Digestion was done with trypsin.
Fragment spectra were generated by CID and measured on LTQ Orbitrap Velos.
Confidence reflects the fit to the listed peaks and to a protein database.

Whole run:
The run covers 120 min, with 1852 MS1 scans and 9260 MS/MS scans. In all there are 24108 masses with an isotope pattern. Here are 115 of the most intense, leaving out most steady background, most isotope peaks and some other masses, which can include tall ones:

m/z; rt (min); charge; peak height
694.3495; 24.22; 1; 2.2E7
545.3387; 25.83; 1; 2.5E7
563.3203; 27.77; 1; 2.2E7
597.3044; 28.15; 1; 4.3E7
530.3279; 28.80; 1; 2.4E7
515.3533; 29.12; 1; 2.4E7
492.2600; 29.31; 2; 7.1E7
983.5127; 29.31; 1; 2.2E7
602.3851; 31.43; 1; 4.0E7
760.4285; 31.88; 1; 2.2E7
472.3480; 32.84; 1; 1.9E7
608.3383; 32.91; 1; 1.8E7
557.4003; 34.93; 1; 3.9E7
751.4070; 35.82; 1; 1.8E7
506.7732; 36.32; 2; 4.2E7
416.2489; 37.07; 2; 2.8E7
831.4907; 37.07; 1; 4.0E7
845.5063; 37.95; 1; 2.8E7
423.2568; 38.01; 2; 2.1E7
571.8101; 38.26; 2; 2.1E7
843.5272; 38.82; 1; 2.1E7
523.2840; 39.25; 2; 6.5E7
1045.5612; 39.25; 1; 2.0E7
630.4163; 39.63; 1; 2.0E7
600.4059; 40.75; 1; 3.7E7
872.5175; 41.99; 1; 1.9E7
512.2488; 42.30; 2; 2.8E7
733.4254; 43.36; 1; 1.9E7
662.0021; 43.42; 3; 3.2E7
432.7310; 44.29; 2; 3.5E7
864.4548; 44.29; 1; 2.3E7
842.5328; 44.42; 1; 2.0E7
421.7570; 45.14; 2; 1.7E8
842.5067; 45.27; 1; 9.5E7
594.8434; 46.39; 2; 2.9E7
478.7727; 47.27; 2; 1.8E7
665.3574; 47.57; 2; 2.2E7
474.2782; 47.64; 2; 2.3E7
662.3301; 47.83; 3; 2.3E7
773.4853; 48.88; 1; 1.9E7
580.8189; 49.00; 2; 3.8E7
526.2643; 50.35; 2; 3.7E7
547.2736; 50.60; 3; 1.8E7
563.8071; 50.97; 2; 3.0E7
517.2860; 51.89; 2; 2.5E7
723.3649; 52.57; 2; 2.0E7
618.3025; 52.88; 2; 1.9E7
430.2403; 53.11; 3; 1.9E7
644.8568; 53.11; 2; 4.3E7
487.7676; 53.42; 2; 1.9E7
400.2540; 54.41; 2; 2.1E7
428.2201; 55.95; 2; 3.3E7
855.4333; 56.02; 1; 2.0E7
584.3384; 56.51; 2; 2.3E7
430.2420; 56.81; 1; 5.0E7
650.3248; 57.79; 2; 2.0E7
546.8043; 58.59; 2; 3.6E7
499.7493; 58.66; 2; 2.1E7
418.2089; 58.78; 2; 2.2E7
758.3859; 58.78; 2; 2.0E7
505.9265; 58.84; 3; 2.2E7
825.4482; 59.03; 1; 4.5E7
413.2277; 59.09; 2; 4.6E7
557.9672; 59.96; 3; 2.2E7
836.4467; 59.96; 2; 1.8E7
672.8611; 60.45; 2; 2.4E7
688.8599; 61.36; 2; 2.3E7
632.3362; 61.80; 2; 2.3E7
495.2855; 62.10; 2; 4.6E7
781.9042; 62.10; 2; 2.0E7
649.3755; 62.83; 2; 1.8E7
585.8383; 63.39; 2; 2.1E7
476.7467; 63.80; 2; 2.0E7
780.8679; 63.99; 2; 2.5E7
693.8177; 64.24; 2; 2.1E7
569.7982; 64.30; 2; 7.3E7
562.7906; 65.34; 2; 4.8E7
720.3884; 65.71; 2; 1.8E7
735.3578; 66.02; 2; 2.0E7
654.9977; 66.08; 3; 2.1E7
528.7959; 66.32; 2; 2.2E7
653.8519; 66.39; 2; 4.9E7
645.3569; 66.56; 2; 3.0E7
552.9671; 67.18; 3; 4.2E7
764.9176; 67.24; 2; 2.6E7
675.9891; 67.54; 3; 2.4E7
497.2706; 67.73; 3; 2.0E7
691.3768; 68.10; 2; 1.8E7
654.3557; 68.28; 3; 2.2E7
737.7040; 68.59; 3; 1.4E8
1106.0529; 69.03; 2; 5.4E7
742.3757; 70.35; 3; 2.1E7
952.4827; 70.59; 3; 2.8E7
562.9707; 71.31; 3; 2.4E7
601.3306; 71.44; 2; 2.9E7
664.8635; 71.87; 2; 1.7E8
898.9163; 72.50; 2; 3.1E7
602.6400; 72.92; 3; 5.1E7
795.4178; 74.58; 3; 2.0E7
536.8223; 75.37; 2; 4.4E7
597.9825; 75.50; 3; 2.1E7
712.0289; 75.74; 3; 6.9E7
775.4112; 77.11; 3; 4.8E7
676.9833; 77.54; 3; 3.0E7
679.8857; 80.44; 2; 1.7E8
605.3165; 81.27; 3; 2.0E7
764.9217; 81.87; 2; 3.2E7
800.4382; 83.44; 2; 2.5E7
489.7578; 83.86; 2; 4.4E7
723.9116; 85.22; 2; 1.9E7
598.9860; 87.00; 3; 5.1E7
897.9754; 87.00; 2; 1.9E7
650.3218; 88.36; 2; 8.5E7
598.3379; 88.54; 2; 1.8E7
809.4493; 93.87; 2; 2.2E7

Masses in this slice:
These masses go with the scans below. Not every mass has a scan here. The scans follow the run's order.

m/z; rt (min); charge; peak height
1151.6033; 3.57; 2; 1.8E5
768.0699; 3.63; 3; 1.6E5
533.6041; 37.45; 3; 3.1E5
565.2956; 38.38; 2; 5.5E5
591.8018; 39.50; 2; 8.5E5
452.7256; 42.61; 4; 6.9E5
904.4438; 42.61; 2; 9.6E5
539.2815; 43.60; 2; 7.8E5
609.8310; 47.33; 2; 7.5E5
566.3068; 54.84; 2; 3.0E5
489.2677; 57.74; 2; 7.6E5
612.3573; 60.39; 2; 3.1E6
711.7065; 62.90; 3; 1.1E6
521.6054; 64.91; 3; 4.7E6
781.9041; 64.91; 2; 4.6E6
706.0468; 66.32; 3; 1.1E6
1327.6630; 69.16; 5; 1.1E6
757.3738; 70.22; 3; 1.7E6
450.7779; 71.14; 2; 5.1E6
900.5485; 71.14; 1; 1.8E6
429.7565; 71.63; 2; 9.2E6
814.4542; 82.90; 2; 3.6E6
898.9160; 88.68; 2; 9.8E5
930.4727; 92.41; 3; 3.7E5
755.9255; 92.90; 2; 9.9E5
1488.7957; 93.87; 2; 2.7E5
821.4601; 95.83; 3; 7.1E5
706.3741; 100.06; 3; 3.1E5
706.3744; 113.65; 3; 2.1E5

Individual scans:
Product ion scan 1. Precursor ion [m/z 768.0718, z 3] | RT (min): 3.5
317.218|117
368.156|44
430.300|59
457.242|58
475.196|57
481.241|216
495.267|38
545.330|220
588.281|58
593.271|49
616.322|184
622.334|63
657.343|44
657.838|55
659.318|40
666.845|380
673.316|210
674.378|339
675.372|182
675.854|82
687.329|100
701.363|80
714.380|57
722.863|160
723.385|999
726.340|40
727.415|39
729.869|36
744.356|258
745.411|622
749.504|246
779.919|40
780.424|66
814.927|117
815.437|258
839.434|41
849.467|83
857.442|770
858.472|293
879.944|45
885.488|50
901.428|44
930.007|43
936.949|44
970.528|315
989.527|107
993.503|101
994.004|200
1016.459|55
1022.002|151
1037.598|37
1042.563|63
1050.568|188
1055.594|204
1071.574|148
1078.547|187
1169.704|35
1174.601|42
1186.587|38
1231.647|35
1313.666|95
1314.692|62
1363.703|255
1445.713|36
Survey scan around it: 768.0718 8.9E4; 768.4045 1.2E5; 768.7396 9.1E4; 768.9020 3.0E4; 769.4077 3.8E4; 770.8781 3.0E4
Assignment: AMLEDIAILTGGQMIAEDLGLK [0.99]
Identified fragments:
317.22 y3
430.30 y4
495.27 y9++
545.33 y5
616.32 y12++
657.34 y6-NH3
657.84 y13-H2O++
666.85 y13++
673.32 b6
674.38 y6
714.38 y14-H2O++
723.39 y14++
726.34 b7-H2O
744.36 b7
745.41 y7
779.92 y15++
780.42 y15++ isotope
815.44 y16++
839.43 b8-H2O
857.44 b8
970.53 b9
989.53 y9
1050.57 y20++
1071.57 b10
1174.60 y11
1231.65 y12
1313.67 b13
1314.69 y13-H2O

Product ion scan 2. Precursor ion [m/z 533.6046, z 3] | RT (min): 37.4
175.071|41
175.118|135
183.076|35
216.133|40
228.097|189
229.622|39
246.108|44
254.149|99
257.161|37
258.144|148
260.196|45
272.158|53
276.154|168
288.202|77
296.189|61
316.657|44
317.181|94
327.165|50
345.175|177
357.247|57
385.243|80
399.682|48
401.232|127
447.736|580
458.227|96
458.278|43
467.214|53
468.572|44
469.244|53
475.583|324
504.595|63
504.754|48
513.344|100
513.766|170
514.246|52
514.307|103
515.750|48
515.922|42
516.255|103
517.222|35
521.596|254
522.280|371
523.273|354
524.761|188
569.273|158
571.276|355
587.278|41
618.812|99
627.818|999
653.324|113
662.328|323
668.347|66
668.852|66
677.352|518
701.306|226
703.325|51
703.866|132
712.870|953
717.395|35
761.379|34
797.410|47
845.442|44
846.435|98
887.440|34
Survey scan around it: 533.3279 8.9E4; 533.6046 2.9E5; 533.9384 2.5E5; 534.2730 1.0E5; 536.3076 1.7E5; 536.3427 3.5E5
Assignment: SSAVLDHLKAEGDQ(+0.98)K [0.35]
Identified fragments:
175.07 b2
228.10 b3-H2O
246.11 b3
258.14 y2-H2O
276.15 y2
317.18 a4
327.17 b4-H2O
345.18 b4
475.58 y13+++
504.60 y14+++
504.75 y9-H2O++
513.77 y9++
571.28 y10++
618.81 y11-H2O++
627.82 y11++
653.32 b13-H2O++
662.33 b13++
668.35 y12-H2O++
668.85 y12-H2O++ isotope
677.35 y12++
703.87 y13-H2O++
712.87 y13++

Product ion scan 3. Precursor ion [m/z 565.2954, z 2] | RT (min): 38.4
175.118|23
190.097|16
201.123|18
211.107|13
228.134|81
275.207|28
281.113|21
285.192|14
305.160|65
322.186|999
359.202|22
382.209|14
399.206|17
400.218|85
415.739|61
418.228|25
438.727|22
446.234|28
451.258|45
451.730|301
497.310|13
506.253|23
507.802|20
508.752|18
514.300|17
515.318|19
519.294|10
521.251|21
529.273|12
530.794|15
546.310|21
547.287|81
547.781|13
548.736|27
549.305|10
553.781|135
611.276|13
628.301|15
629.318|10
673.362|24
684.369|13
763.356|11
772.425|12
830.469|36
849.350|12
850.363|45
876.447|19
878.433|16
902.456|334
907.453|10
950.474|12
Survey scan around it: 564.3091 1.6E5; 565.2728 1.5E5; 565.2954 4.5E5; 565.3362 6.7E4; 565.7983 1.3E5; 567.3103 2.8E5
Assignment: no confident match

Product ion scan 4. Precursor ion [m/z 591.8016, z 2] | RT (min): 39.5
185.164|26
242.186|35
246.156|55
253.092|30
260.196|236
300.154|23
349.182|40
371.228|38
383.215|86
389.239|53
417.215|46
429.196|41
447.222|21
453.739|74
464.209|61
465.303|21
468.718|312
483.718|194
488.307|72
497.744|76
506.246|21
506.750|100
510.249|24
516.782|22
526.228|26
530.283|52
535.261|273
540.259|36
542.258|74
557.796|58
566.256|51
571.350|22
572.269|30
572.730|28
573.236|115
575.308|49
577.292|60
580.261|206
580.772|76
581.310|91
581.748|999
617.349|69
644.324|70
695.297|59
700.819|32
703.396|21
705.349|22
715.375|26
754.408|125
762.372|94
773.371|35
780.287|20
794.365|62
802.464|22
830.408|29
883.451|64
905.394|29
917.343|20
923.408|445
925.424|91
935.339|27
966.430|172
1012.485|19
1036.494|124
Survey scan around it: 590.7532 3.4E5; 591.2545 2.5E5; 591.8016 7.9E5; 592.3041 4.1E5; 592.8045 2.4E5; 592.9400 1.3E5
Assignment: IGEEHEVEIK [0.99]
Identified fragments:
242.19 y2-H2O
260.20 y2
300.15 b3
371.23 y3-H2O
389.24 y3
429.20 b4
488.31 y4
497.74 y8-H2O++
506.75 y8++
535.26 y9++
566.26 b5
617.35 y5
695.30 b6
754.41 y6
794.37 b7
883.45 y7
905.39 b8-H2O
923.41 b8
1012.49 y8
1036.49 b9

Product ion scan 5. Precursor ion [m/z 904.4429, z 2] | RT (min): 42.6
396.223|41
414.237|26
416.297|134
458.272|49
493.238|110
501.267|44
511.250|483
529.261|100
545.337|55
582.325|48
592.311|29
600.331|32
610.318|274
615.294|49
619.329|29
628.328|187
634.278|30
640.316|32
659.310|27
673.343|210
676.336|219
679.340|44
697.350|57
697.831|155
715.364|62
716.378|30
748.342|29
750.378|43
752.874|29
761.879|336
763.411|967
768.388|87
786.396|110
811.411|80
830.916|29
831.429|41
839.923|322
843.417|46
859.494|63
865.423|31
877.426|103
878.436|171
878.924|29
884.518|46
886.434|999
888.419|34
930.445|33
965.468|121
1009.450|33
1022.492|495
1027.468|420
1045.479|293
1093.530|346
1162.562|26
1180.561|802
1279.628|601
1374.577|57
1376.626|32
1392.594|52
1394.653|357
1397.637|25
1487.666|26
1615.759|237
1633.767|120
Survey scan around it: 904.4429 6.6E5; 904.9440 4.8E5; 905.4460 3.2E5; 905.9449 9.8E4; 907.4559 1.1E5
Assignment: EGVKN(+0.98)VSAGSN(+0.98)SMELKR [0.99]
Identified fragments:
396.22 b4-H2O
414.24 b4
416.30 y3
501.27 a5
511.25 b5-H2O
529.26 b5
545.34 y4
600.33 a6
610.32 b6-H2O
628.33 b6
640.32 y12++
697.35 b7-H2O
697.83 y13++
715.36 b7
752.87 y14-H2O++
761.88 y14++
763.41 y6
768.39 b8-H2O
786.40 b8
811.41 y15++
830.92 y16-H2O++
839.92 y16++
843.42 b9
878.44 y7
930.45 b10
965.47 y8
1022.49 y9
1027.47 b11-H2O
1045.48 b11
1093.53 y10
1180.56 y11
1279.63 y12
1374.58 b14-H2O
1392.59 b14
1394.65 y13
1487.67 b15-H2O
1615.76 b16-H2O
1633.77 b16

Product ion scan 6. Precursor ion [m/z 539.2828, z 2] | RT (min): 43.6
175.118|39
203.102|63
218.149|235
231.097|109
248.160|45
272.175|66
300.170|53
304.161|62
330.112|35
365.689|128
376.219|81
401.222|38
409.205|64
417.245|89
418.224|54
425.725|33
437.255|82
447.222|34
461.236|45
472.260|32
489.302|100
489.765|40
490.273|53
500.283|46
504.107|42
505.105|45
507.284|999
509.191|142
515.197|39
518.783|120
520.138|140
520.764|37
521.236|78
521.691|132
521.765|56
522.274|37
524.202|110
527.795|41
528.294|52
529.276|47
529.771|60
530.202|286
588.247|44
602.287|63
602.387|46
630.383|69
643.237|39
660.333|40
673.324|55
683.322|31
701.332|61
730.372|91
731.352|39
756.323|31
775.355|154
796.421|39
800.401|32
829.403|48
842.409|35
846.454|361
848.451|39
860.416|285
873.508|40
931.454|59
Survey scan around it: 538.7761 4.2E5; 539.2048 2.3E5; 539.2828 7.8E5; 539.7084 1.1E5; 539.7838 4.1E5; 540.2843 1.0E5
Assignment: unidentified

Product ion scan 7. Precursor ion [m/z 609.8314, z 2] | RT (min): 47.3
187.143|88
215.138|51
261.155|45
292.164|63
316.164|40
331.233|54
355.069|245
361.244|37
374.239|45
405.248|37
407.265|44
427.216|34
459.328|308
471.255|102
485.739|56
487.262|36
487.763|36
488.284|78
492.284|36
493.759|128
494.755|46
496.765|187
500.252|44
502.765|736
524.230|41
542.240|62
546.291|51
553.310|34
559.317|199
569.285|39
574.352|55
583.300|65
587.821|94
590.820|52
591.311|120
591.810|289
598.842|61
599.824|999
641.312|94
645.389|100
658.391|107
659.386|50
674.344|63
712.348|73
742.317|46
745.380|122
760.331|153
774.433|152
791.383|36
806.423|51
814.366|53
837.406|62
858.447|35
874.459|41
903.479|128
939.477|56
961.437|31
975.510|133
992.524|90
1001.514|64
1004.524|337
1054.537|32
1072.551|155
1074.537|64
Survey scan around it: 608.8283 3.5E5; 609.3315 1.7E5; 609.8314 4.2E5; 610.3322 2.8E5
Assignment: TLTEEAN(+0.98)KLAK [0.99]
Identified fragments:
187.14 a2
215.14 b2
331.23 y3
427.22 b4-H2O
459.33 y4
493.76 y9-H2O++
502.77 y9++
574.35 y5
645.39 y6
742.32 b7-H2O
760.33 b7
774.43 y7
903.48 y8
1001.51 b9
1004.52 y9
1054.54 b10-H2O
1072.55 b10

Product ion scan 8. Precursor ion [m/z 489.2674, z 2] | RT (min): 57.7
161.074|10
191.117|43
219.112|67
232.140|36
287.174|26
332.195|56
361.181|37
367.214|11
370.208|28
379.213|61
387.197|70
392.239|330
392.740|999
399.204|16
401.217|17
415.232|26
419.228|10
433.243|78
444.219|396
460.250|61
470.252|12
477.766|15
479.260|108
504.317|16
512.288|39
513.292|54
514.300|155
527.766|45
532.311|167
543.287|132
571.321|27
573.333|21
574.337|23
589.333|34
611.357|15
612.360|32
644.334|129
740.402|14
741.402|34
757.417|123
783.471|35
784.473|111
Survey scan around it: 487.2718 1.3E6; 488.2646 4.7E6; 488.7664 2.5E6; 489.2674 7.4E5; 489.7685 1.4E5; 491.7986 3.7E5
Assignment: FALTVGPDR isolated at M+2 [0.99]
Identified fragments:
191.12 a2
219.11 b2
332.20 b3
370.21 y7-H2O++
379.21 y7++
387.20 y3
415.23 b4-H2O
433.24 b4
444.22 y4
479.26 parent-H2O++
504.32 a5
514.30 b5-H2O
532.31 b5
543.29 y5
571.32 b6-H2O
589.33 b6
644.33 y6
757.42 y7

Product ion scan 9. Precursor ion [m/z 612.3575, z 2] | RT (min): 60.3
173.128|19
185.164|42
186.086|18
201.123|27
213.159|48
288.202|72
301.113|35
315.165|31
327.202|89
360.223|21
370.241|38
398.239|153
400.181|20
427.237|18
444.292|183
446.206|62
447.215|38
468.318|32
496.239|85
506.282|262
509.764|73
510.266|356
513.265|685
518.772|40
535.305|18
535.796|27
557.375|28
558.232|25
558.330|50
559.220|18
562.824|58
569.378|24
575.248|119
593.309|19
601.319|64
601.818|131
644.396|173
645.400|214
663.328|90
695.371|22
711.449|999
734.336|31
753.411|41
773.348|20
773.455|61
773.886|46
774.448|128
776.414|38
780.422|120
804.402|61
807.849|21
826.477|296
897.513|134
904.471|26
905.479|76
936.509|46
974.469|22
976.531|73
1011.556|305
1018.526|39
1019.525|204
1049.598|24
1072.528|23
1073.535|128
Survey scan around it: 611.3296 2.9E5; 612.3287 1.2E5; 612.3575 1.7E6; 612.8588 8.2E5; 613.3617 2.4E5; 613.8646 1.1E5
Assignment: VLNADPGIGVIR [0.99]
Identified fragments:
185.16 a2
186.09 internal NA
213.16 b2
288.20 y2
301.11 internal NAD
327.20 b3
370.24 y3-NH3
398.24 b4
444.29 y4
496.24 b5-NH3
506.28 y10++
513.27 b5
557.38 y5
562.82 y11++
711.45 y7
780.42 b8
826.48 y8
897.51 y9
936.51 b10
1011.56 y10
1049.60 b11

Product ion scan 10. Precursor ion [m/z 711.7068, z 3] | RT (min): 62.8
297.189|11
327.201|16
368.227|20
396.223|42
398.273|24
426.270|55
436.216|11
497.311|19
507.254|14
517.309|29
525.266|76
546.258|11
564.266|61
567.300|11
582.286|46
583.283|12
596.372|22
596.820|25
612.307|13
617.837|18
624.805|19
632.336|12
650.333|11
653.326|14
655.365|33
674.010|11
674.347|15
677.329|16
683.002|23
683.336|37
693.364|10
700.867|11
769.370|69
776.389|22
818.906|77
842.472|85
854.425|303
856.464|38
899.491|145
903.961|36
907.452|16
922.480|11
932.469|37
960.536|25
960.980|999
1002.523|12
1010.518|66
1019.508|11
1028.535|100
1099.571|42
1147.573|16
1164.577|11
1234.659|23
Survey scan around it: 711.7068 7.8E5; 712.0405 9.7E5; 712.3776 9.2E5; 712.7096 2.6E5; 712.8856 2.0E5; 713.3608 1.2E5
Assignment: IVGGVAVIN(+0.98)VGAATETEM(+15.99)KEK [0.75]
Identified fragments:
327.20 b4
398.27 a5
426.27 b5
497.31 b6
596.37 b7
674.01 y20+++
674.35 y20+++ isotope
769.37 y14++
818.91 y15++
854.43 y16++
903.96 y17++
932.47 y18++
960.98 y19++
1010.52 y20++

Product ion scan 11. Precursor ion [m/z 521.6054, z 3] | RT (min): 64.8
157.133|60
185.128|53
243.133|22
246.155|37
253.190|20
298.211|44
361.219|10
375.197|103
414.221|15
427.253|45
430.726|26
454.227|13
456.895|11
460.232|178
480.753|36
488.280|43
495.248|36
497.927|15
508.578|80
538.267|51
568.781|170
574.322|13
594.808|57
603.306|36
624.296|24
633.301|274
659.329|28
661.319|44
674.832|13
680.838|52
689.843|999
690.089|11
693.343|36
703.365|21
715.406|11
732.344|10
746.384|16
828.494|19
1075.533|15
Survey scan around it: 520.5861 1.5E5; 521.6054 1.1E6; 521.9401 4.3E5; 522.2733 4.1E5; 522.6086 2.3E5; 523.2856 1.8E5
Assignment: ALLEFEKEDLEAR [0.99]
Identified fragments:
157.13 a2
185.13 b2
243.13 internal LE
246.16 y2
298.21 b3
375.20 y3
427.25 b4
430.73 y7++
460.23 y11+++
480.75 b8++
488.28 y4
495.25 y8++
497.93 y12+++
538.27 b9++
568.78 y9++
574.32 b5
594.81 b10++
603.31 y5
624.30 y10-H2O++
633.30 y10++
659.33 b11++
680.84 y11-H2O++
689.84 y11++
703.37 b6
732.34 y6
746.38 y12++
1075.53 b9

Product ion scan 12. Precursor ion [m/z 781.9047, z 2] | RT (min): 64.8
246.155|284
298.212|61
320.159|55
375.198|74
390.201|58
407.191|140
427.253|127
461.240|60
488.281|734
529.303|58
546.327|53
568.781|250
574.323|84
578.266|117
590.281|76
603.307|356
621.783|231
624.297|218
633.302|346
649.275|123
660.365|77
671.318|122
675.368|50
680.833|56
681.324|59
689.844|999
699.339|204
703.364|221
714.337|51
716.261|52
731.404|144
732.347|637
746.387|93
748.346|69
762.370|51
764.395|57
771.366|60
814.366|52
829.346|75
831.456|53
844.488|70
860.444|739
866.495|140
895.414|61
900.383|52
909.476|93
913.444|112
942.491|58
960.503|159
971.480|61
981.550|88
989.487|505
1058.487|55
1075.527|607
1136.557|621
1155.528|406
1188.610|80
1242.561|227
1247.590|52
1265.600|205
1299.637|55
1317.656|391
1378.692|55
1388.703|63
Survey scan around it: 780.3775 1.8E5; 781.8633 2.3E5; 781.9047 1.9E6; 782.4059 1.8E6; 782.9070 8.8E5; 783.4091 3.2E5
Same neutral mass as scan 11, in a different charge state and at about the same time. Recurring here: that scan's y3, y4, y5, y6, y9++, y10++, y11++ and y12++.
Assignment: ALLEFEKEDLEAR [0.99]
Identified fragments:
246.16 y2
298.21 b3
375.20 y3
390.20 internal LEF
427.25 b4
488.28 y4
546.33 a5
568.78 y9++
574.32 b5
603.31 y5
624.30 y10-H2O++
633.30 y10++
675.37 a6
680.83 y11-H2O++
681.32 y11-NH3++
689.84 y11++
703.36 b6
714.34 y6-H2O
732.35 y6
746.39 y12++
831.46 b7
860.44 y7
942.49 b8-H2O
960.50 b8
971.48 y8-H2O
989.49 y8
1075.53 b9
1136.56 y9
1188.61 b10
1247.59 y10-H2O
1265.60 y10
1299.64 b11-H2O
1317.66 b11
1378.69 y11
1388.70 b12

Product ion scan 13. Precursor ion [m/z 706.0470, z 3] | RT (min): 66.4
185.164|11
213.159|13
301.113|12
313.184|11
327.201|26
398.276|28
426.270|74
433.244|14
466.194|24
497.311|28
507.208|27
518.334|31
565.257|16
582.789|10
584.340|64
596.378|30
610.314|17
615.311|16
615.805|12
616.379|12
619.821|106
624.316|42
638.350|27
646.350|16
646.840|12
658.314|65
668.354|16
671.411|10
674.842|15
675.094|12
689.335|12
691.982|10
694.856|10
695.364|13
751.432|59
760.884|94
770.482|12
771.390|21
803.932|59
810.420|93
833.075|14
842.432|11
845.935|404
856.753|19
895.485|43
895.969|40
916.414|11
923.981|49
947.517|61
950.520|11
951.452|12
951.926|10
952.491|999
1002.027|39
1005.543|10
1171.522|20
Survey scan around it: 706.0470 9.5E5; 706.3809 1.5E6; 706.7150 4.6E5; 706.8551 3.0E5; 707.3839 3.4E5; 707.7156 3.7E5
Assignment: IVGGVAVINVGAATETEMKEK [0.90]
Identified fragments:
185.16 a2
213.16 b2
313.18 internal VGGV
327.20 b4
398.28 a5
426.27 b5
497.31 b6
596.38 b7
668.35 y20+++
760.88 y14++
810.42 y15++
845.94 y16++
923.98 y18++
952.49 y19++
1002.03 y20++

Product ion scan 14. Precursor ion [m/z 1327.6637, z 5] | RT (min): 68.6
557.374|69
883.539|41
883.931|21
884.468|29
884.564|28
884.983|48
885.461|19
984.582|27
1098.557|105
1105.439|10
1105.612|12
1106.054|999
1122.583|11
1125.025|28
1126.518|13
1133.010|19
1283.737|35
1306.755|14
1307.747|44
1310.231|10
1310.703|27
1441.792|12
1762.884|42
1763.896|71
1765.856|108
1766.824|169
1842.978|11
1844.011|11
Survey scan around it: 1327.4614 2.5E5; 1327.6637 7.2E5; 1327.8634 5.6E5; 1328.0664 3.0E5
Assignment: not identified

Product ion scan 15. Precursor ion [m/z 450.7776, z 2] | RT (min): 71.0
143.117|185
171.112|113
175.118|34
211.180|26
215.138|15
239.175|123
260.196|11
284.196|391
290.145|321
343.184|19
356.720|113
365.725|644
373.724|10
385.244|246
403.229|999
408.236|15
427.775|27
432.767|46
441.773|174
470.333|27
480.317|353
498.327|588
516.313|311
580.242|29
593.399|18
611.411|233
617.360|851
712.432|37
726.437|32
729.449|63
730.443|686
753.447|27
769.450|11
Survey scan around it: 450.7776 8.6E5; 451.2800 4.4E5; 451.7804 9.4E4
Assignment: GIITLLDR [0.95]
Identified fragments:
143.12 a2
171.11 b2
175.12 y1
215.14 internal IT
284.20 b3
290.15 y2
356.72 y6-H2O++
365.73 y6++
385.24 b4
403.23 y3
441.77 parent-H2O++
470.33 a5
480.32 b5-H2O
498.33 b5
516.31 y4
593.40 b6-H2O
611.41 b6
617.36 y5
712.43 y6-H2O
726.44 b7
730.44 y6

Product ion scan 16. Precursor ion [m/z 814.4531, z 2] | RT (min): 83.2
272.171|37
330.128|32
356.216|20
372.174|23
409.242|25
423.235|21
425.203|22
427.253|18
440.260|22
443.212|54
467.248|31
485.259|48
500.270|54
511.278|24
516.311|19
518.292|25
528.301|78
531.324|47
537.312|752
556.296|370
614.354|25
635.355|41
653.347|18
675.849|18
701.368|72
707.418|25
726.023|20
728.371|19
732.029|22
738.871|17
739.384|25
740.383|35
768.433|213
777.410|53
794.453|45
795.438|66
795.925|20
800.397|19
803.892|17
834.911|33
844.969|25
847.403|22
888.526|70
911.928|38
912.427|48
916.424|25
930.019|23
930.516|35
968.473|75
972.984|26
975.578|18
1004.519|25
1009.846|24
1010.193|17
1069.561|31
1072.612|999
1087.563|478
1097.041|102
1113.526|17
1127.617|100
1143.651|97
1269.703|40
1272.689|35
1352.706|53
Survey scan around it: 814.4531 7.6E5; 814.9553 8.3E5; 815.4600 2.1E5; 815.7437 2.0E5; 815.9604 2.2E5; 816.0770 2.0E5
Assignment: LLEEAPSPFITAALR [0.99]
Identified fragments:
330.13 internal EEA
356.22 b3
372.17 internal LEE
443.21 internal LEEA
467.25 b4-H2O
485.26 b4
528.30 y10-NH3++
531.32 y5
556.30 b5
653.35 b6
701.37 y13++
740.38 b7
888.53 y8
1072.61 y10
1143.65 y11
1272.69 y12

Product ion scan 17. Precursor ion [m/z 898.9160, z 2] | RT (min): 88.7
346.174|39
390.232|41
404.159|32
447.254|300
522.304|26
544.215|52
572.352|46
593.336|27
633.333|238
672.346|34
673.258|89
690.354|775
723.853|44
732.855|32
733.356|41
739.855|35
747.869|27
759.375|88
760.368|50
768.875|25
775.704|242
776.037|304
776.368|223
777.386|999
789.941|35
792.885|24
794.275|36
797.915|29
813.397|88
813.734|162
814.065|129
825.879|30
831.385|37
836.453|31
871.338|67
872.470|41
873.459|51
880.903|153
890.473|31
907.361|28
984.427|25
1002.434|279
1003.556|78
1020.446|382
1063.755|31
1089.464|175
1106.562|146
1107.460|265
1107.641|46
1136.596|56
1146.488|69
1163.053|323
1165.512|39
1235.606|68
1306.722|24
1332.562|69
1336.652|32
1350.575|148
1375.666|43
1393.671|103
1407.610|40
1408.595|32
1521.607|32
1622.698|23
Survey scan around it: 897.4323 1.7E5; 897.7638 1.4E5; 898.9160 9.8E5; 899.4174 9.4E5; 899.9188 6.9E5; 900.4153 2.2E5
Assignment: no confident match

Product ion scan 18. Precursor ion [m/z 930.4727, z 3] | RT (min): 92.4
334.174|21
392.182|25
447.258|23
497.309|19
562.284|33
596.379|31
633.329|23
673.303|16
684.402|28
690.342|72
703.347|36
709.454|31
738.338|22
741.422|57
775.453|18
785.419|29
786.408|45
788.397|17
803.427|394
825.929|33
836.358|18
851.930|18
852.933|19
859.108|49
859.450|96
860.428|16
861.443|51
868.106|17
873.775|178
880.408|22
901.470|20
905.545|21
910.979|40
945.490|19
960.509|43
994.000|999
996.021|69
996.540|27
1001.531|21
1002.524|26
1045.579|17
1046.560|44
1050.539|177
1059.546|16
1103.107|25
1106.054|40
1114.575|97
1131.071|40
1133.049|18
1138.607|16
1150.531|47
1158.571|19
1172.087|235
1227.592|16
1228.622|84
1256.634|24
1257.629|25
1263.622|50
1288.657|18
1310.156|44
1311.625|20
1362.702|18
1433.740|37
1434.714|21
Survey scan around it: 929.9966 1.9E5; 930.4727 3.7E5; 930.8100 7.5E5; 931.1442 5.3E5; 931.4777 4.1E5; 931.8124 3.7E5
Assignment: AVYLDQLPGDISTLENEASVEEIKR [0.90]
Identified fragments:
334.17 b3
392.18 internal YLD
447.26 b4
562.28 b5
690.34 b6
785.42 b7-H2O
786.41 b7-NH3
803.43 b7
859.45 y15++
873.78 y23+++
994.00 y18++
1050.54 y19++
1106.05 y20-NH3++
1114.58 y20++
1172.09 y21++
1228.62 y22++
1310.16 y23++

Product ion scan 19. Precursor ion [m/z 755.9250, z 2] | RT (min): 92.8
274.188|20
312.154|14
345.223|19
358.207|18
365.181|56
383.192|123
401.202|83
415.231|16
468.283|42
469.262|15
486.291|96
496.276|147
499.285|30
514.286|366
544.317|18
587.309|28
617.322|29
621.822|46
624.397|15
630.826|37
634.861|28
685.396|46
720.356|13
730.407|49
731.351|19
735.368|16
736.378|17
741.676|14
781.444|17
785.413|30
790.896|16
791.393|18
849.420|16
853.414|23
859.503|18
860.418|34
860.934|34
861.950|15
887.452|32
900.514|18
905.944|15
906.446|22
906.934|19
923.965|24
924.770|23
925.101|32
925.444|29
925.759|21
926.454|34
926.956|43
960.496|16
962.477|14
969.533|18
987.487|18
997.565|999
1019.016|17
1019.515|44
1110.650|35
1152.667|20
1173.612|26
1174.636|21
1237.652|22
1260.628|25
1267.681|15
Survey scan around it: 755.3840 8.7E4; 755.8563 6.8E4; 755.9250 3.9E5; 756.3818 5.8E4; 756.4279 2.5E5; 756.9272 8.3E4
Assignment: ELSAIPGLLDLDVR [0.99]
Identified fragments:
274.19 y2
312.15 b3-H2O
383.19 b4-H2O
401.20 b4
486.29 a5
496.28 b5-H2O
499.29 y9++
514.29 b5
617.32 y5
634.86 y12++
730.41 y6
781.44 b8
900.51 y8
997.57 y9
1110.65 y10
1237.65 b12

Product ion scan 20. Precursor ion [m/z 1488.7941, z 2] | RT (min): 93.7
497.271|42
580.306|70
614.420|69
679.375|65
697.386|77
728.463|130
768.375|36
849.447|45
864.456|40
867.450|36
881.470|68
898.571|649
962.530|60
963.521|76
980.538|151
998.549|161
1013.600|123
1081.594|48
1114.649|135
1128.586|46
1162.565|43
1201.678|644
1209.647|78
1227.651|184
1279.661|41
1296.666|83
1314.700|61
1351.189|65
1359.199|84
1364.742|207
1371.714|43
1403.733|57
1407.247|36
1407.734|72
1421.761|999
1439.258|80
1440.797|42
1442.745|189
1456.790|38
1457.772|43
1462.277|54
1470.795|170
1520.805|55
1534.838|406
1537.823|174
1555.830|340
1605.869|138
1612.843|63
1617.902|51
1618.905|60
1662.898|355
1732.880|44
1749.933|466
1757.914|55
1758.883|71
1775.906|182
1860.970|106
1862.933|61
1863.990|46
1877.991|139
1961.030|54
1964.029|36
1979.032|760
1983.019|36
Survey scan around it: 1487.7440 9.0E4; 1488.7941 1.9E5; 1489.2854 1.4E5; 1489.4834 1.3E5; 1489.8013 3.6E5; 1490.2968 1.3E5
Assignment: not identified

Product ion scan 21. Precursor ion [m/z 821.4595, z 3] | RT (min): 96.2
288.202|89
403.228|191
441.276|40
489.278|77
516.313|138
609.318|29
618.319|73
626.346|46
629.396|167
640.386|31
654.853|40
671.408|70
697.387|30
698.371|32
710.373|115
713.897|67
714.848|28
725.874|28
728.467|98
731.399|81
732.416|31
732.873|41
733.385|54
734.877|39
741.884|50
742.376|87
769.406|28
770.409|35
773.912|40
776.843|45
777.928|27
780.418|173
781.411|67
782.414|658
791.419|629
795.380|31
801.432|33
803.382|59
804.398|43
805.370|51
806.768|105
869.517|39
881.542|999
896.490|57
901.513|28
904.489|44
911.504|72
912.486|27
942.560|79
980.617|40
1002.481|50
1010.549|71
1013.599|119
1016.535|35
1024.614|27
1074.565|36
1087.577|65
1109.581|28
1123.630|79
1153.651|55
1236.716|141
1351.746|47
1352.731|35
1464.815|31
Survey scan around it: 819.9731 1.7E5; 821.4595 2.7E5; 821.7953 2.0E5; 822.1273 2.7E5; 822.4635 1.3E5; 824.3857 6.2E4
Assignment: not identified

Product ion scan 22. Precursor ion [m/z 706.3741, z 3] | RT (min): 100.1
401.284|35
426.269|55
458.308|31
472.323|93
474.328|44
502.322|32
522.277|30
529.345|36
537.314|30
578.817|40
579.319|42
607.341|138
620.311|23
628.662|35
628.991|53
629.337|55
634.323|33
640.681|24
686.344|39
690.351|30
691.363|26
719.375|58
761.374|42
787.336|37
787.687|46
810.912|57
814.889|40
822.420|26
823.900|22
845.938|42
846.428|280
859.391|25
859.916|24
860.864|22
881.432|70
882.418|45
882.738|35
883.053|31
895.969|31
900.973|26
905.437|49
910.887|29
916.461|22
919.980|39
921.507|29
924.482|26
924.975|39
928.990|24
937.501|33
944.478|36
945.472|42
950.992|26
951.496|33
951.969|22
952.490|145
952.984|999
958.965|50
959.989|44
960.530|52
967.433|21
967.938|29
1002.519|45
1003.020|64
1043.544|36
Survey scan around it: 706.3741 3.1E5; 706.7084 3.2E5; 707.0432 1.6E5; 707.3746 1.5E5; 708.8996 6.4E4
Against scan 13, this peptide measures about 0.98 Da heavier. Recurring here: scan 13's b5. Moved by the same mass, divided by the ion's charge: that scan's y14++ to 761.37, y15++ to 810.91, y16++ to 846.43, y18++ to 924.48, y19++ to 952.98.
Assignment: IVGGVAVIN(+0.98)VGAATETEMKEK [0.75]
Identified fragments:
426.27 b5
761.37 y14++
810.91 y15++
846.43 y16++
895.97 y17++
924.48 y18++
944.48 y19-NH3++
952.98 y19++
1002.52 y20++
1003.02 y20++ isotope

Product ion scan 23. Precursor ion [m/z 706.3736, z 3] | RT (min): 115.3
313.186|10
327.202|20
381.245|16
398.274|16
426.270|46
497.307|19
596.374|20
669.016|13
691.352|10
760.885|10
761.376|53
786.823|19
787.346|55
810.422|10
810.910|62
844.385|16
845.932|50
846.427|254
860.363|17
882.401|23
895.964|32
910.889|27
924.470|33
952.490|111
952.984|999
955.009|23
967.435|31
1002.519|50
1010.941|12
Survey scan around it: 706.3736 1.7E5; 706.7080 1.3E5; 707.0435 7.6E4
Relative to scan 13, this peptide measures about 0.98 Da heavier. The peaks in common include that scan's b4, b5, b6 and b7. Moved by the same mass, divided by the ion's charge: that scan's y14++ to 761.38, y15++ to 810.91, y16++ to 846.43, y18++ to 924.47, y19++ to 952.98.
Assignment: IVGGVAVIN(+0.98)VGAATETEMKEK [0.70]
Identified fragments:
313.19 internal VGGV
327.20 b4
398.27 a5
426.27 b5
497.31 b6
596.37 b7
761.38 y14++
810.91 y15++
846.43 y16++
895.96 y17++
924.47 y18++
952.98 y19++
1002.52 y20++

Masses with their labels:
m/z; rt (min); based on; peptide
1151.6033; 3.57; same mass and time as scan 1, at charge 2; AMLEDIAILTGGQMIAEDLGLK
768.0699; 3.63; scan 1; AMLEDIAILTGGQMIAEDLGLK
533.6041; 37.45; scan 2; SSAVLDHLKAEGDQ(+0.98)K (only a guess)
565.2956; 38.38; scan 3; unknown
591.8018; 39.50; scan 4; IGEEHEVEIK
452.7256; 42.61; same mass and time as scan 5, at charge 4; EGVKN(+0.98)VSAGSN(+0.98)SMELKR
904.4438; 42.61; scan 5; EGVKN(+0.98)VSAGSN(+0.98)SMELKR
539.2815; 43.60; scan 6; unknown
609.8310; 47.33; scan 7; TLTEEAN(+0.98)KLAK
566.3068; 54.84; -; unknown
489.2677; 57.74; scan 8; FALTVGPDR isolated at M+2
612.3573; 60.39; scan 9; VLNADPGIGVIR
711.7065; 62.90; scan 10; IVGGVAVIN(+0.98)VGAATETEM(+15.99)KEK (uncertain)
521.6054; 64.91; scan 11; ALLEFEKEDLEAR
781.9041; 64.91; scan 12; ALLEFEKEDLEAR
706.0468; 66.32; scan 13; IVGGVAVINVGAATETEMKEK
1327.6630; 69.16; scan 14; unknown
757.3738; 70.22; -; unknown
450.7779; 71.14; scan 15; GIITLLDR
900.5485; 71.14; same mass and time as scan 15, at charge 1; GIITLLDR
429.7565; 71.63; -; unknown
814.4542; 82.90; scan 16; LLEEAPSPFITAALR
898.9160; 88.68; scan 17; unknown
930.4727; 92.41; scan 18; AVYLDQLPGDISTLENEASVEEIKR
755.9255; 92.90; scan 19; ELSAIPGLLDLDVR
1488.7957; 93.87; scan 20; unknown
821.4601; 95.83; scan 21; unknown
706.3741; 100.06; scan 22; IVGGVAVIN(+0.98)VGAATETEMKEK (uncertain)
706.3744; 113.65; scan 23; IVGGVAVIN(+0.98)VGAATETEMKEK (uncertain)